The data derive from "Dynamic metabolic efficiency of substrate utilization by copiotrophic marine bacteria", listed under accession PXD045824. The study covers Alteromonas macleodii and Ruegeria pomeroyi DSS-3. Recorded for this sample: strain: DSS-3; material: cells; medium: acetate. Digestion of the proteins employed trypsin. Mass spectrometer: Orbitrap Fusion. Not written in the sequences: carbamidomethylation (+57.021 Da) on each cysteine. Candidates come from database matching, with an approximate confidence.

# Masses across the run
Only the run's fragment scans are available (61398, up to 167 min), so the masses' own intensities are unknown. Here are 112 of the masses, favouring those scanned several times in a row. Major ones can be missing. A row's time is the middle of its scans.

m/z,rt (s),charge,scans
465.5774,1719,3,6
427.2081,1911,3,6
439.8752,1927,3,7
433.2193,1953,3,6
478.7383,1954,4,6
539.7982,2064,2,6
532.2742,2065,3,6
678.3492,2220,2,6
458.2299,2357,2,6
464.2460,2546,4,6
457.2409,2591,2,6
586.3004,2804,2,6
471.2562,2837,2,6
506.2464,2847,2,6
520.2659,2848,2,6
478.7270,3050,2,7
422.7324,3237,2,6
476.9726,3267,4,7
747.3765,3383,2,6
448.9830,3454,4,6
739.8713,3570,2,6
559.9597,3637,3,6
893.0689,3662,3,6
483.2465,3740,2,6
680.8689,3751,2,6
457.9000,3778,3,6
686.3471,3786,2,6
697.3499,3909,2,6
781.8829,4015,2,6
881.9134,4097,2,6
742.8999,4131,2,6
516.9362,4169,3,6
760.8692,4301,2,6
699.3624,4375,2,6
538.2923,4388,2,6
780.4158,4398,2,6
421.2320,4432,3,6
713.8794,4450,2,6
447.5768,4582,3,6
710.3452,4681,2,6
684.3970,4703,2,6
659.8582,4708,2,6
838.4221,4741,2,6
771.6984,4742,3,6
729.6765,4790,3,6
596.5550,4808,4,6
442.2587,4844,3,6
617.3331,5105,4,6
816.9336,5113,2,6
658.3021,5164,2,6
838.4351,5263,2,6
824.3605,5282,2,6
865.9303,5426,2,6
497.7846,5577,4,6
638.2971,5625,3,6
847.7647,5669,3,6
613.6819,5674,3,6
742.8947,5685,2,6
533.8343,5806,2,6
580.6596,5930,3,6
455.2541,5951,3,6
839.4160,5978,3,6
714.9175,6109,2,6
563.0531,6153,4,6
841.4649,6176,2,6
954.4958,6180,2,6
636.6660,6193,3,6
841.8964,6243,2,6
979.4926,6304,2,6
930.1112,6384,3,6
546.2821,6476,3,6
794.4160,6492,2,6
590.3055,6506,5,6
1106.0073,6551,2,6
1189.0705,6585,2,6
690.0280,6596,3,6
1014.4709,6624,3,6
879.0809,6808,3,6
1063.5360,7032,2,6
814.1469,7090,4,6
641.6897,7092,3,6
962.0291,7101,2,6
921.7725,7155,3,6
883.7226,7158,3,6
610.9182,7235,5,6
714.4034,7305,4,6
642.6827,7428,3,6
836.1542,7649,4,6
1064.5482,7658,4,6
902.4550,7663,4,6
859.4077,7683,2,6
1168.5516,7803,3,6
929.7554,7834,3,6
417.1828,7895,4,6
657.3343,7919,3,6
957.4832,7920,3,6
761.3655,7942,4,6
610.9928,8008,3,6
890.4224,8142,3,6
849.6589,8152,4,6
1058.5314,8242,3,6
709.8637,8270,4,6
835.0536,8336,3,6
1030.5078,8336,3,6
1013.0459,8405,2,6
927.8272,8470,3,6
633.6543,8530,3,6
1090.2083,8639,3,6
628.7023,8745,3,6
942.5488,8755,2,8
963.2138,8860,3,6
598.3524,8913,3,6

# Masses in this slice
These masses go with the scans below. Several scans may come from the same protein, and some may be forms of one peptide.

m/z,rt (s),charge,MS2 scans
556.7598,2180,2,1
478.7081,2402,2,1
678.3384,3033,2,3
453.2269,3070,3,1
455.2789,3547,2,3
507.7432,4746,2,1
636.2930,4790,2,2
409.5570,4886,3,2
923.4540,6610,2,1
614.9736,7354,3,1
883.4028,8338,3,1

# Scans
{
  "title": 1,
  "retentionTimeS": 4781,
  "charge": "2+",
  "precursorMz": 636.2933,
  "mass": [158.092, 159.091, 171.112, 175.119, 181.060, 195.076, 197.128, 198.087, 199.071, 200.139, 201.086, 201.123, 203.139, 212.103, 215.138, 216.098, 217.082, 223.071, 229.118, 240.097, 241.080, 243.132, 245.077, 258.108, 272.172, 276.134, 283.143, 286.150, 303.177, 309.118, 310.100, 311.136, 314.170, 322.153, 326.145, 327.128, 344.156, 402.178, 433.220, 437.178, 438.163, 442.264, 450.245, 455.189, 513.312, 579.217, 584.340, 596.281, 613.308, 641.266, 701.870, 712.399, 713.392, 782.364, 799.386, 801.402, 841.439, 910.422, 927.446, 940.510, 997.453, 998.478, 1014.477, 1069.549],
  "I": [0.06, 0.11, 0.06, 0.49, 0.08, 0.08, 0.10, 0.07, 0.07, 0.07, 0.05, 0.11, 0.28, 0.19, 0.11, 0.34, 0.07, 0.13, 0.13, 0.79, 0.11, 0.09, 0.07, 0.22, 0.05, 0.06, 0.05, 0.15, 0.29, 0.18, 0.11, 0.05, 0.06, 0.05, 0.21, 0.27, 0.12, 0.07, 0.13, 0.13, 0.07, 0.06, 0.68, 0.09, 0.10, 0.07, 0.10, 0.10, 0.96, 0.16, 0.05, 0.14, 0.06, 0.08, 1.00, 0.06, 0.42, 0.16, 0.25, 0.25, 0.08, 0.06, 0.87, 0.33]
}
Peaks accounted for: y1-NH3 = 158.092; immonium W = 159.091; y1 = 175.119; internal-QS-H2O = 198.087; internal-QS = 216.098; b2-H2O = 240.097; b2-NH3 = 241.080; b2 = 258.108; internal-FQ = 276.134; internal-YF-CO = 283.143; y2-NH3 = 286.150; y2 = 303.177; internal-YF = 311.136; internal-QSQ-H2O = 326.145; b3-H2O = 327.128; internal-QSQ = 344.156; internal-SQW = 402.178; y3-NH3 = 433.220; y3 = 450.245; b4-H2O = 455.189; y4-NH3 = 596.281; y4 = 613.308; b5-H2O = 641.266; y5-NH3 = 782.364; y5 = 799.386; y6-NH3 = 910.422; y6 = 927.446; y7-NH3 = 997.453; y7 = 1014.477
Suggested sequence: EQSQWYFQR (99%)
Apparently also in the isolation window: AKLEAAGAEVELA (2+), giving b2 = 200.139; y2 = 203.139; b4 = 442.264; b6 = 584.340; b8 = 712.399; b9 = 841.439; b10 = 940.510; b11 = 1069.549

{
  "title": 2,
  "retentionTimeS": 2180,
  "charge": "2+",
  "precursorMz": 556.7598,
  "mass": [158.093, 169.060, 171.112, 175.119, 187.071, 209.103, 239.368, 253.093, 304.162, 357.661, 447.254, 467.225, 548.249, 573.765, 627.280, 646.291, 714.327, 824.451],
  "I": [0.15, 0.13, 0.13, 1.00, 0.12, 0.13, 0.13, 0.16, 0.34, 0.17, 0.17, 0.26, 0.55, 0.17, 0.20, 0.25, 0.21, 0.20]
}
Peaks accounted for: y1-NH3 = 158.093; y1 = 175.119; y2 = 304.162; y3 = 467.225; prec-NH3^2+ = 548.249; b5 = 646.291
Suggested sequence: RYNPDYER (90%)

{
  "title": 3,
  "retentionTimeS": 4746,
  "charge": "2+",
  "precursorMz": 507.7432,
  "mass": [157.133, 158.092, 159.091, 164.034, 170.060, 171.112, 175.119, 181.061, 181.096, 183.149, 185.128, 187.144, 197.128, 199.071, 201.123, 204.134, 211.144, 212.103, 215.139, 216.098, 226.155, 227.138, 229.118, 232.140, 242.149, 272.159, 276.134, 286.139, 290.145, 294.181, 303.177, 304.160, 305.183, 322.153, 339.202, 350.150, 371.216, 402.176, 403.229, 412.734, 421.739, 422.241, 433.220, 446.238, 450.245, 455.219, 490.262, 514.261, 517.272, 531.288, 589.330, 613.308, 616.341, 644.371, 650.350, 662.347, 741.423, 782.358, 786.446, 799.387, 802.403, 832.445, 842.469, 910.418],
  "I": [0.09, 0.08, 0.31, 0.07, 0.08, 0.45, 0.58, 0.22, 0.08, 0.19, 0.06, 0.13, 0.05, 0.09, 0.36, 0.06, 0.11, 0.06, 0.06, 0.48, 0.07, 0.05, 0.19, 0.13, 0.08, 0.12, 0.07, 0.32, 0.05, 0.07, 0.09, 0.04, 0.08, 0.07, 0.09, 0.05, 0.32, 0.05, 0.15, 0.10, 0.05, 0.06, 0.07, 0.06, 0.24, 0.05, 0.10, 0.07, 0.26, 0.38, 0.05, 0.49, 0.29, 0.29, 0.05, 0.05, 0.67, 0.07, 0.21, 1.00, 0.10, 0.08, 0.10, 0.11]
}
Relative to scan 1, this peptide measures about 257.10 Da lighter. Recurring here: scan 1's y1, y2, y3, y4 and y5.
Peaks accounted for: y1-NH3 = 158.092; immonium W = 159.091; y1 = 175.119; b2-NH3 = 199.071; b2 = 216.098; y2 = 303.177; b3 = 402.176; y3-NH3 = 433.220; y3 = 450.245; y4 = 613.308; y5-NH3 = 782.358; y5 = 799.387; y6-NH3 = 910.418
Suggested sequence: SQWYFQR (99%)
Apparently also in the isolation window: GLTPLQLDR (2+), giving b2 = 171.112; b3 = 272.159; y2 = 290.145; y3 = 403.229; y4 = 531.288; y5 = 644.371; y6 = 741.423; y7 = 842.469

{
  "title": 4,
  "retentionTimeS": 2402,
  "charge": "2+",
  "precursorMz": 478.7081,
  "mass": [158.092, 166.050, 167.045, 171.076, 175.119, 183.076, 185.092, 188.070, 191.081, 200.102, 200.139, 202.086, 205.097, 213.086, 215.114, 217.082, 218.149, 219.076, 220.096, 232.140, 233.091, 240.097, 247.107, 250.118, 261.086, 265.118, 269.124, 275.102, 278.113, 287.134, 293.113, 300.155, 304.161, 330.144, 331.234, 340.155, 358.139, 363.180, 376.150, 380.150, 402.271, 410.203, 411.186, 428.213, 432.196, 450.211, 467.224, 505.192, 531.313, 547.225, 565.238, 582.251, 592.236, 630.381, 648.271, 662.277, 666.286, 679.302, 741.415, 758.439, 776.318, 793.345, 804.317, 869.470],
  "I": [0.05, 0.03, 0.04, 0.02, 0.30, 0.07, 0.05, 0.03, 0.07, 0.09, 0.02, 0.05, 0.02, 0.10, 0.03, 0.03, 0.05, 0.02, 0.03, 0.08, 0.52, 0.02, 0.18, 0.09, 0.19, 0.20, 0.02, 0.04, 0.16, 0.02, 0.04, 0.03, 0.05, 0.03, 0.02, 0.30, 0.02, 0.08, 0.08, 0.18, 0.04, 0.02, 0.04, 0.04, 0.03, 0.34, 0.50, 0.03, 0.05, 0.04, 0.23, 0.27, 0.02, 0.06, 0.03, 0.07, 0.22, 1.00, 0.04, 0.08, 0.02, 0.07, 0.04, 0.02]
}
Compared with scan 2, the neutral mass is about 156.10 Da lighter. Recurring here: that scan's y1, y2 and y3.
Peaks accounted for: y1-NH3 = 158.092; y1 = 175.119; internal-PD-CO = 185.092; internal-PD = 213.086; a2 = 250.118; b2-NH3 = 261.086; b2 = 278.113; y2-NH3 = 287.134; y2 = 304.161; y5^2+ = 340.155; b3-NH3 = 358.139; internal-PDY = 376.150; y3 = 467.224; internal-PDYE = 505.192; y4 = 582.251; y5-NH3 = 662.277; y5 = 679.302; y6-NH3 = 776.318; y6 = 793.345
Suggested sequence: YNPDYER (99%)
Apparently also in the isolation window: EYTDSMGR (2+), giving y2 = 232.140; b2 = 293.113; y3 = 363.180; y4 = 450.211; y5 = 565.238; y6 = 666.286

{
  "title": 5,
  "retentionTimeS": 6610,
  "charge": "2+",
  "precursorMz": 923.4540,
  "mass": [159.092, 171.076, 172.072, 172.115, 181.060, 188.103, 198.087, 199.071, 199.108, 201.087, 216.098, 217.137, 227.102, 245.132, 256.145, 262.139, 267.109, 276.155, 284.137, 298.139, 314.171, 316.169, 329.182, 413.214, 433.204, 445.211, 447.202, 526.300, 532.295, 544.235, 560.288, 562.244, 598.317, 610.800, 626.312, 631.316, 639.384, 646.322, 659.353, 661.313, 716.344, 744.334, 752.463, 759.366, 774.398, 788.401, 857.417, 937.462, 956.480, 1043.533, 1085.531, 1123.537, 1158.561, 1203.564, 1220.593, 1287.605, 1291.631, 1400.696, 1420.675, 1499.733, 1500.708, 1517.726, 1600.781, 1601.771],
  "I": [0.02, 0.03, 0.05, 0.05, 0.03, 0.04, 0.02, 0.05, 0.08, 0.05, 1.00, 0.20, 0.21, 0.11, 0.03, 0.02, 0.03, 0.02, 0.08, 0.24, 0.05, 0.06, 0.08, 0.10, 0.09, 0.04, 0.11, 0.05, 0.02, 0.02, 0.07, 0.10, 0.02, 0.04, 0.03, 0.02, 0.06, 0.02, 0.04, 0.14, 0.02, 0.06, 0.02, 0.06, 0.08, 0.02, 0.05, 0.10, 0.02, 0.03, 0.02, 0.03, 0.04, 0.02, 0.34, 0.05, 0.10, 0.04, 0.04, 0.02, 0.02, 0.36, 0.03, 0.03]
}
Peaks accounted for: immonium W = 159.092; internal-GN = 172.072; a2 = 188.103; b2-H2O = 198.087; b2-NH3 = 199.071; internal-PE-CO = 199.108; internal-EA = 201.087; b2 = 216.098; internal-PE = 227.102; internal-PW-CO = 256.145; y2 = 262.139; internal-PW = 284.137; internal-PEA = 298.139; b3 = 329.182; y4 = 433.204; internal-PWY = 447.202; y5-H2O = 544.235; internal-PWYI = 560.288; y5 = 562.244; a6 = 598.317; y10^2+ = 610.800; b6 = 626.312; y11^2+ = 646.322; internal-PWYIV = 659.353; y6 = 661.313; internal-PEAPWY = 744.334; y13^2+ = 759.366; y7 = 774.398; internal-PWYIVE = 788.401; y8 = 937.462; y9 = 1123.537; y10-NH3 = 1203.564; y10 = 1220.593; y11 = 1291.631; y12 = 1420.675; y13-NH3 = 1500.708; y13 = 1517.726
Suggested sequence: TNIPEAPWYIVEGNDK (99%)
Apparently also in the isolation window: MIAELEDCMILLHEK (2+), giving b2 = 245.132; y2 = 276.155; b3 = 316.169; y3 = 413.214; b4 = 445.211; y4 = 526.300; y5 = 639.384; y6 = 752.463; y8 = 1043.533; y9 = 1158.561; y10 = 1287.605; y11 = 1400.696

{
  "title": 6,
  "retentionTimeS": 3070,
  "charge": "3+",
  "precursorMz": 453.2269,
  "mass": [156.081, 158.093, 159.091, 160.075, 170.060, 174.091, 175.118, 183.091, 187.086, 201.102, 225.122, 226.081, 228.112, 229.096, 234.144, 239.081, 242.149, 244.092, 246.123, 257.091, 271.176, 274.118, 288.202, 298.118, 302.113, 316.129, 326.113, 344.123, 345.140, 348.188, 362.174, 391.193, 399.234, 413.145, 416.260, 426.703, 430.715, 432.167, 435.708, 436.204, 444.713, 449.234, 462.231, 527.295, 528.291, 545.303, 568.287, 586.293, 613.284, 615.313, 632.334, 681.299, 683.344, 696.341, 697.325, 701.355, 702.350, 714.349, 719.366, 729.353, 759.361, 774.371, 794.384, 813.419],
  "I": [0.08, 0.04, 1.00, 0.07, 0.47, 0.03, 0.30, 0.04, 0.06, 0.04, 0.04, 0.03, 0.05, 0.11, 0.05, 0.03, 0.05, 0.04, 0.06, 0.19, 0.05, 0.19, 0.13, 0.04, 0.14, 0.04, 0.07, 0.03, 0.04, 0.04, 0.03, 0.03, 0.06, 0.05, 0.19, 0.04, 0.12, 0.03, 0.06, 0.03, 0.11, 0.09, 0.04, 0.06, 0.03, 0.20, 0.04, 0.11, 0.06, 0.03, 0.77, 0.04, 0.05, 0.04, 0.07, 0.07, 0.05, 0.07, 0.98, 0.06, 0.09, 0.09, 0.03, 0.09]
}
Peaks accounted for: immonium W = 159.091; y4^2+ = 225.122; y2 = 234.144; b2 = 242.149; y3 = 348.188; y4 = 449.234; y5-H2O = 568.287; y5 = 586.293; y10-NH3^2+ = 613.284; y6-H2O = 696.341; y6-NH3 = 697.325; y6 = 714.349; y7 = 813.419
Suggested sequence: LQDWVQHTNSK as its M+2 isotope (90%)

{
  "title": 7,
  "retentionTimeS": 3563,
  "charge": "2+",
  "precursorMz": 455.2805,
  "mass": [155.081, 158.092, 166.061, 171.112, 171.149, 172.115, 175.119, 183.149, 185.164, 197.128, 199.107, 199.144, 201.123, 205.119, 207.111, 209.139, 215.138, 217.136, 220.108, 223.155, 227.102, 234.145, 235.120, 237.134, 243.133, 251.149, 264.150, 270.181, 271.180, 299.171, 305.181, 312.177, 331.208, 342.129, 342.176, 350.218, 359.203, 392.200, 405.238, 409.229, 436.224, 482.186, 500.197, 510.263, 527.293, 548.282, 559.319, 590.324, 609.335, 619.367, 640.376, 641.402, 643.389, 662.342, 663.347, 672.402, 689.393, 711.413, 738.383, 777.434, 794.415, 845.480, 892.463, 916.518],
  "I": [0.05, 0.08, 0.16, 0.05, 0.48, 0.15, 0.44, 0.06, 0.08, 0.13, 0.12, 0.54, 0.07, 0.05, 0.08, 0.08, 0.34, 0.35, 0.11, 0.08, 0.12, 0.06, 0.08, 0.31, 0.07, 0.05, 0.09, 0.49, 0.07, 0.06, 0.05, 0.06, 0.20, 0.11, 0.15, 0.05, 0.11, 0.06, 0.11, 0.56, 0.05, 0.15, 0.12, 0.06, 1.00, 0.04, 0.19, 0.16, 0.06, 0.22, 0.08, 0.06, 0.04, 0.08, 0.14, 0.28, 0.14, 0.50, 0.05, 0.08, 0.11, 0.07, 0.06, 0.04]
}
Peaks accounted for: y1-NH3 = 158.092; internal-VA = 171.112; a2 = 171.149; y1 = 175.119; b2 = 199.144; y4-NH3^2+ = 207.111; y5^2+ = 264.150; b3 = 270.181; y6-NH3^2+ = 312.177; y3-NH3 = 342.176; y3 = 359.203; y5-NH3 = 510.263; y5 = 527.293; y6 = 640.376; y7 = 711.413
Suggested sequence: VVALPAPSR (99%)
Apparently also in the isolation window: ELPEDGTPLPHR (3+), giving b2 = 243.133; y3 = 409.229; y5 = 619.367; y7 = 777.434; y8 = 892.463

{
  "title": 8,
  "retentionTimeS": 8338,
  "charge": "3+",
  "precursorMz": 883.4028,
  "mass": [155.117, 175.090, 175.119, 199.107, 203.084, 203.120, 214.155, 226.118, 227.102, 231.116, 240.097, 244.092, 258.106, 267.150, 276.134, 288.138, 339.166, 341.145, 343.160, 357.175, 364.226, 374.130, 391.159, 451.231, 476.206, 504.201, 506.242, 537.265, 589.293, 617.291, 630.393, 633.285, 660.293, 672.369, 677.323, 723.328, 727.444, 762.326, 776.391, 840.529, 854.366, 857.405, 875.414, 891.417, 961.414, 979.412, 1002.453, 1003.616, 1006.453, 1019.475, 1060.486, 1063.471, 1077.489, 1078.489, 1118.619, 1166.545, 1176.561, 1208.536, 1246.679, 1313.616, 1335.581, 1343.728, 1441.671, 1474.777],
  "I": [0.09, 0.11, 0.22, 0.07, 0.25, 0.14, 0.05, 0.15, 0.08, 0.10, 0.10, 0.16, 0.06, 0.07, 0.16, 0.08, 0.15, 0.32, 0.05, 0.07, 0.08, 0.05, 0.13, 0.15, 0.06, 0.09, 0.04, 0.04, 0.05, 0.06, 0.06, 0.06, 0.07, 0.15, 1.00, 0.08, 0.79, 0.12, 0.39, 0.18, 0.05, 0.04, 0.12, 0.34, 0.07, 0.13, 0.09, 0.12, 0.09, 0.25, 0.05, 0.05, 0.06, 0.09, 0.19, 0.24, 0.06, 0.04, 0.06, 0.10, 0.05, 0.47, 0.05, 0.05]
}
Peaks accounted for: y1 = 175.119; internal-PE-CO = 199.107; a2 = 203.120; y3^2+ = 226.118; internal-PE = 227.102; b2 = 231.116; internal-EQ-H2O = 240.097; internal-DQ = 244.092; internal-EQ = 258.106; internal-QF = 276.134; b3 = 288.138; y5^2+ = 339.166; internal-DQV = 343.160; internal-QVE = 357.175; internal-FQD = 391.159; y3 = 451.231; b5 = 506.242; y5-NH3 = 660.293; y5 = 677.323; y6 = 776.391; y7 = 891.417; b9-H2O = 961.414; b9 = 979.412; y8-NH3 = 1002.453; y8 = 1019.475; y17-NH3^2+ = 1063.471; b10 = 1078.489; y9 = 1166.545; y10 = 1313.616; b12 = 1335.581; y11 = 1441.671
Suggested sequence: VMGFATEDQVEQFFQDVPEFER (99%)
Apparently also in the isolation window: AMVPTGTFEELMPQDYLPTQLLR (3+), giving b2 = 203.084; y5 = 630.393; y6 = 727.444; y7 = 840.529; y9 = 1118.619; b11 = 1176.561; y10 = 1246.679; y11 = 1343.728; y12 = 1474.777

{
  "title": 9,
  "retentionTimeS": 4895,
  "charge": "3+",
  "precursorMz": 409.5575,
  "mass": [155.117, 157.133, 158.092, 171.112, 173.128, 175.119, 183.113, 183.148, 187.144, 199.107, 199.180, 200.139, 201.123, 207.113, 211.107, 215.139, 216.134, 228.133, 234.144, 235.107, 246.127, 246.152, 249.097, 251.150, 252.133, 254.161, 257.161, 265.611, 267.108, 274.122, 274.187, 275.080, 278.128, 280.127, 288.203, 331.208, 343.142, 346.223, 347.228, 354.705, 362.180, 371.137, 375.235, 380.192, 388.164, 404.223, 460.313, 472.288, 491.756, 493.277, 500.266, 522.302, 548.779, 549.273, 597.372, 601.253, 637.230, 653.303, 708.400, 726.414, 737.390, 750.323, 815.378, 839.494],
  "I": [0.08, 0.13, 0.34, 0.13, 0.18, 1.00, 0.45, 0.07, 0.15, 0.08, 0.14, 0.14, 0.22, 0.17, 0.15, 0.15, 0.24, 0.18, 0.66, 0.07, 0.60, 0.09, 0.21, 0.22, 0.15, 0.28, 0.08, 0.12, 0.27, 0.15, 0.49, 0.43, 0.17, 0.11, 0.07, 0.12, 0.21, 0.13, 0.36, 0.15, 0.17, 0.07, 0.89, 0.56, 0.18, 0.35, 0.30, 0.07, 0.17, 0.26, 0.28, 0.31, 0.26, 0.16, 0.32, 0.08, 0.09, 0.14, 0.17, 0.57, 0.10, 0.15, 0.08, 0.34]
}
Peaks accounted for: a2 = 200.139; b2-NH3 = 211.107; y2-H2O = 216.134; b2 = 228.133; y2 = 234.144; y3 = 347.228; y6-H2O^2+ = 354.705; internal-IEH-H2O = 362.180; b3-NH3 = 371.137; internal-IEH = 380.192; b3 = 388.164; y4 = 460.313; y8-NH3^2+ = 491.756; internal-IEHL = 493.277; y8^2+ = 500.266; y9-NH3^2+ = 548.779; y5 = 597.372; y6-H2O = 708.400; y6 = 726.414; b6-NH3 = 750.323; y7 = 839.494
Suggested sequence: LNCIEHLLSK (99%)

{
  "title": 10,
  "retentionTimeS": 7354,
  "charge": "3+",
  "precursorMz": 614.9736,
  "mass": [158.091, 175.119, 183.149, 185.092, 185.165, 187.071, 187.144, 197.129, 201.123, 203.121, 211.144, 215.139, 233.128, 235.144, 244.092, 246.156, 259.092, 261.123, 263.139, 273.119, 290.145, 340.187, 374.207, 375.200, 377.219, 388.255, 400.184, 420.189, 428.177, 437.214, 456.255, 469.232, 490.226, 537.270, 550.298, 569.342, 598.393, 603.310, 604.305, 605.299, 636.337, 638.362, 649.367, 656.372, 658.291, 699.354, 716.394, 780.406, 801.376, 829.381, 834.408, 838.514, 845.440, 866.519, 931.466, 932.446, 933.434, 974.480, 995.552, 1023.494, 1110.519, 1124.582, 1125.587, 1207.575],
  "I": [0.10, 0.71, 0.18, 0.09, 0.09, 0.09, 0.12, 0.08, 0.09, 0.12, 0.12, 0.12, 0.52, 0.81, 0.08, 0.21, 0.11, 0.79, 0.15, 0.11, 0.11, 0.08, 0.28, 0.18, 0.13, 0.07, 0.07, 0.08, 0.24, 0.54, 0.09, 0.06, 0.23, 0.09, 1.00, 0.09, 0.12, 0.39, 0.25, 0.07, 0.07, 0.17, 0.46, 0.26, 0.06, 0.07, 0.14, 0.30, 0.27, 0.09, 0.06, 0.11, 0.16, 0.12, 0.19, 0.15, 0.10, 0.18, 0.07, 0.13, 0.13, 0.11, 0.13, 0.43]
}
Peaks accounted for: y1-NH3 = 158.091; y1 = 175.119; a2 = 235.144; internal-GGE = 244.092; b2 = 263.139; y2-NH3 = 273.119; y2 = 290.145; internal-PYL = 374.207; y3-NH3 = 420.189; internal-PSGGE = 428.177; y3 = 437.214; y4 = 550.298; b5 = 636.337; y5 = 649.367; y6 = 780.406; y9 = 1023.494; y10 = 1110.519; y11 = 1207.575
Suggested sequence: YVPYLPSGGEMVLFDR (99%)
Apparently also in the isolation window: LRDAISPIEEIIDEAR (3+), giving y2 = 246.156; y3 = 375.200; b4 = 456.255; y4 = 490.226; b5 = 569.342; y5 = 603.310; b6 = 656.372; y6 = 716.394; y7 = 845.440; y8 = 974.480; b9 = 995.552

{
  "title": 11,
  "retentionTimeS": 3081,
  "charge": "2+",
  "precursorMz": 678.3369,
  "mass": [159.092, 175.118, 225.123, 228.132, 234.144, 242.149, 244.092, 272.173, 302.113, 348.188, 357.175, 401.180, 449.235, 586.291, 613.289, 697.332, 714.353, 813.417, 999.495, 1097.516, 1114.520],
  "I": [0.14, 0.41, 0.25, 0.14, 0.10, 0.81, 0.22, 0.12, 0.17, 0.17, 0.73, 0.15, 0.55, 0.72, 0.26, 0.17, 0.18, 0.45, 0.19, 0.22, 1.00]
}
Peaks accounted for: immonium W = 159.092; b2-NH3 = 225.123; internal-VQ = 228.132; y2 = 234.144; b2 = 242.149; internal-QD = 244.092; internal-DW = 302.113; y3 = 348.188; b3 = 357.175; internal-DWV = 401.180; y4 = 449.235; y5 = 586.291; y10-NH3^2+ = 613.289; y6 = 714.353; y7 = 813.417; y8 = 999.495; y9 = 1114.520
Suggested sequence: LQDWVQHTNSK (99%)

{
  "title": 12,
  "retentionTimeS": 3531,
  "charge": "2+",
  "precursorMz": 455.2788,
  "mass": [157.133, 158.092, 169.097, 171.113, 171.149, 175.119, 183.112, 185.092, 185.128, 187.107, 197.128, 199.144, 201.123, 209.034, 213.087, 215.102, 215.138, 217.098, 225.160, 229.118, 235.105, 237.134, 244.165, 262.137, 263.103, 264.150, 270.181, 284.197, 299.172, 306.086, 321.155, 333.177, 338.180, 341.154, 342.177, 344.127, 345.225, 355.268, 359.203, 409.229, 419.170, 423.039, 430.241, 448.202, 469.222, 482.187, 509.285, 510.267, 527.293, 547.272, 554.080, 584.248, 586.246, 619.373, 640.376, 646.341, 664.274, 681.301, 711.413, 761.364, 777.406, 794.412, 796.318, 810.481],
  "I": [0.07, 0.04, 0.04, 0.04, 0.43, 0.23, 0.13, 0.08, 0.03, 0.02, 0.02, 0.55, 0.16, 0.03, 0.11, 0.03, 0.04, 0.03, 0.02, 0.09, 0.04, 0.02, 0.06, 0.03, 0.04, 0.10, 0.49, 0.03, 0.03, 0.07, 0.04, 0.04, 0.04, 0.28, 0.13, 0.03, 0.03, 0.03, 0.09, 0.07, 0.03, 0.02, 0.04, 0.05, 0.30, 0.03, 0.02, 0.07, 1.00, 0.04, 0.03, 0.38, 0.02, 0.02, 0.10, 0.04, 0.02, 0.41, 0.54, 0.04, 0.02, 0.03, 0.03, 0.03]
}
Same precursor as scan 7. Recurring here: that scan's b2, b3, y1, y3, y5, y5^2+, y6 and y7.
Peaks accounted for: internal-AL-CO = 157.133; y1-NH3 = 158.092; internal-PA = 169.097; internal-VA = 171.113; a2 = 171.149; y1 = 175.119; internal-PS = 185.092; internal-AL = 185.128; b2 = 199.144; y5^2+ = 264.150; b3 = 270.181; internal-VAL = 284.197; y3-NH3 = 342.177; y3 = 359.203; y4 = 430.241; y5-H2O = 509.285; y5-NH3 = 510.267; y5 = 527.293; y6 = 640.376; y7 = 711.413; y8 = 810.481
Suggested sequence: VVALPAPSR (99%)

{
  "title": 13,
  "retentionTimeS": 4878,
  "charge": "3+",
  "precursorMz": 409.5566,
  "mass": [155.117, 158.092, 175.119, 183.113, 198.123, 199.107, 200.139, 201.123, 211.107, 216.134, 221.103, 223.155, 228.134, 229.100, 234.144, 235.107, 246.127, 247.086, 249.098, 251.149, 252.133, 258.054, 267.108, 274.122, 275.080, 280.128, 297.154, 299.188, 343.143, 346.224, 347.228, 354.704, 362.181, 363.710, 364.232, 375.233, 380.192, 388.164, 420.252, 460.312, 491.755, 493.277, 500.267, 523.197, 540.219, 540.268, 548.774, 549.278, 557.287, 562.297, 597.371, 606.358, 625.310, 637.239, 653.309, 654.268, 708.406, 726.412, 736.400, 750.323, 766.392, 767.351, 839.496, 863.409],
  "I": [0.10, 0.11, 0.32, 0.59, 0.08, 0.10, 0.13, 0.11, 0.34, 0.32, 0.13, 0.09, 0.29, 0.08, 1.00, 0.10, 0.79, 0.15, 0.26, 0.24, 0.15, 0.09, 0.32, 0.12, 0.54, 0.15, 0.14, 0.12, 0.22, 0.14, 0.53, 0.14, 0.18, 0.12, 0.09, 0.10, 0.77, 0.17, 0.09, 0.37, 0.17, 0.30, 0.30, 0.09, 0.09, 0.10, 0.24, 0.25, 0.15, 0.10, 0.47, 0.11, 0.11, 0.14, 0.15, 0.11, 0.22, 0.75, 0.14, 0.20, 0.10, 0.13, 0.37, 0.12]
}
Same precursor as scan 9 and at about the same time. Shared peaks include scan 9's b3, y2, y3, y4, y5, y6, y7 and y8^2+.
Peaks accounted for: internal-LS-H2O = 183.113; a2 = 200.139; internal-LS = 201.123; b2-NH3 = 211.107; y2-H2O = 216.134; internal-HL-CO = 223.155; b2 = 228.134; y2 = 234.144; internal-CI-CO = 246.127; internal-NC-CO = 247.086; internal-EH-H2O = 249.098; internal-HL = 251.149; internal-EH = 267.108; internal-CI = 274.122; internal-NC = 275.080; y5^2+ = 299.188; y3 = 347.228; y6-H2O^2+ = 354.704; internal-IEH-H2O = 362.181; y6^2+ = 363.710; internal-HLL = 364.232; internal-IEH = 380.192; b3 = 388.164; y7^2+ = 420.252; y4 = 460.312; y8-NH3^2+ = 491.755; internal-IEHL = 493.277; y8^2+ = 500.267; internal-CIEH = 540.219; y9-NH3^2+ = 548.774; y9-NH3^2+ isotope = 549.278; y9^2+ = 557.287; y5 = 597.371; y6-H2O = 708.406; y6 = 726.412; b6-NH3 = 750.323; b6 = 767.351; y7 = 839.496; b7-NH3 = 863.409
Suggested sequence: LNCIEHLLSK (99%)

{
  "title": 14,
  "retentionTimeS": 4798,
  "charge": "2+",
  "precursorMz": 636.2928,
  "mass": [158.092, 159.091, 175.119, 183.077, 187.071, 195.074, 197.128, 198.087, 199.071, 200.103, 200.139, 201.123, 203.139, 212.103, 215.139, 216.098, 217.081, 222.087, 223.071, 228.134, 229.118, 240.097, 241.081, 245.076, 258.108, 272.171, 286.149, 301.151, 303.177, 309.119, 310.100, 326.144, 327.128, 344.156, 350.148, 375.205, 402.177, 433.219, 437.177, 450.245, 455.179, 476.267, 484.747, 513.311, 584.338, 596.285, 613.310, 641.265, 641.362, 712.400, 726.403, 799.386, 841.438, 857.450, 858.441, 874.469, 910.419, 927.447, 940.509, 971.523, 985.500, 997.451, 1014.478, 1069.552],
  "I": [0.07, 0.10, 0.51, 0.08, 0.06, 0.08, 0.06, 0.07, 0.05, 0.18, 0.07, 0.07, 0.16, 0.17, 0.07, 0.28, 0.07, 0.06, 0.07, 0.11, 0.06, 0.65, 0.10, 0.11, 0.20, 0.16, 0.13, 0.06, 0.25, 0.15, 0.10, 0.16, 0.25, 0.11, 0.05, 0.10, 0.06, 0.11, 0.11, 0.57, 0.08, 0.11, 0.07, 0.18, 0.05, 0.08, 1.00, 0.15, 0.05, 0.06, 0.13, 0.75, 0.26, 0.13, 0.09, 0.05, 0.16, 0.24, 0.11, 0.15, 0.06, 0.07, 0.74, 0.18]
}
The same precursor as scan 1 and at about the same time. Shared peaks include that scan's b2, y1, y2, y3, y4, y5, y6 and y7.
Peaks accounted for: y1-NH3 = 158.092; immonium W = 159.091; y1 = 175.119; internal-QS-H2O = 198.087; internal-QS = 216.098; b2-H2O = 240.097; b2-NH3 = 241.081; b2 = 258.108; y2-NH3 = 286.149; y2 = 303.177; internal-QSQ-H2O = 326.144; b3-H2O = 327.128; internal-QSQ = 344.156; internal-WY = 350.148; internal-SQW = 402.177; y3-NH3 = 433.219; y3 = 450.245; y4-NH3 = 596.285; y4 = 613.310; b5-H2O = 641.265; y5 = 799.386; y6-NH3 = 910.419; y6 = 927.447; y7-NH3 = 997.451; y7 = 1014.478
Suggested sequence: EQSQWYFQR (99%)
Apparently also in the isolation window: AKLEAAGAEVELA (2+), giving b2 = 200.139; y2 = 203.139; b6 = 584.338; b7 = 641.362; b8 = 712.400; b9 = 841.438; b10 = 940.509; b11 = 1069.552

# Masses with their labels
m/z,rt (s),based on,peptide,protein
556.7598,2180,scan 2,RYNPDYER,SPO0224
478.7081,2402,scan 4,YNPDYER,SPO0224
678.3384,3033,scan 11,LQDWVQHTNSK,SPO0224
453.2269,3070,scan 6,LQDWVQHTNSK as its M+2 isotope,SPO0224
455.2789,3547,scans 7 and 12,VVALPAPSR,SPO0224
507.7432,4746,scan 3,SQWYFQR,SPO0224 (or a close relative)
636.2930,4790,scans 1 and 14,EQSQWYFQR,SPO0224
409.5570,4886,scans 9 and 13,LNCIEHLLSK,SPO0224
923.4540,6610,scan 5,TNIPEAPWYIVEGNDK,SPO0224
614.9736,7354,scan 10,YVPYLPSGGEMVLFDR,SPO0224
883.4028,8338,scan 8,VMGFATEDQVEQFFQDVPEFER,SPO0224

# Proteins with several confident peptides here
- Scans 1, 2, 3, 4, 5, 6, 7, 8, 9, 10, 11, 12, 13 and 14: 10 peptides of NDP-polyphosphate phosphotransferase 1 (SPO0224, Q5LX16). These scans cover residues 69-79, 110-118, 120-144, 155-176, 239-254, 259-268 and 285-292 of its 305 residues. 1 of the peptides could also come from a close relative.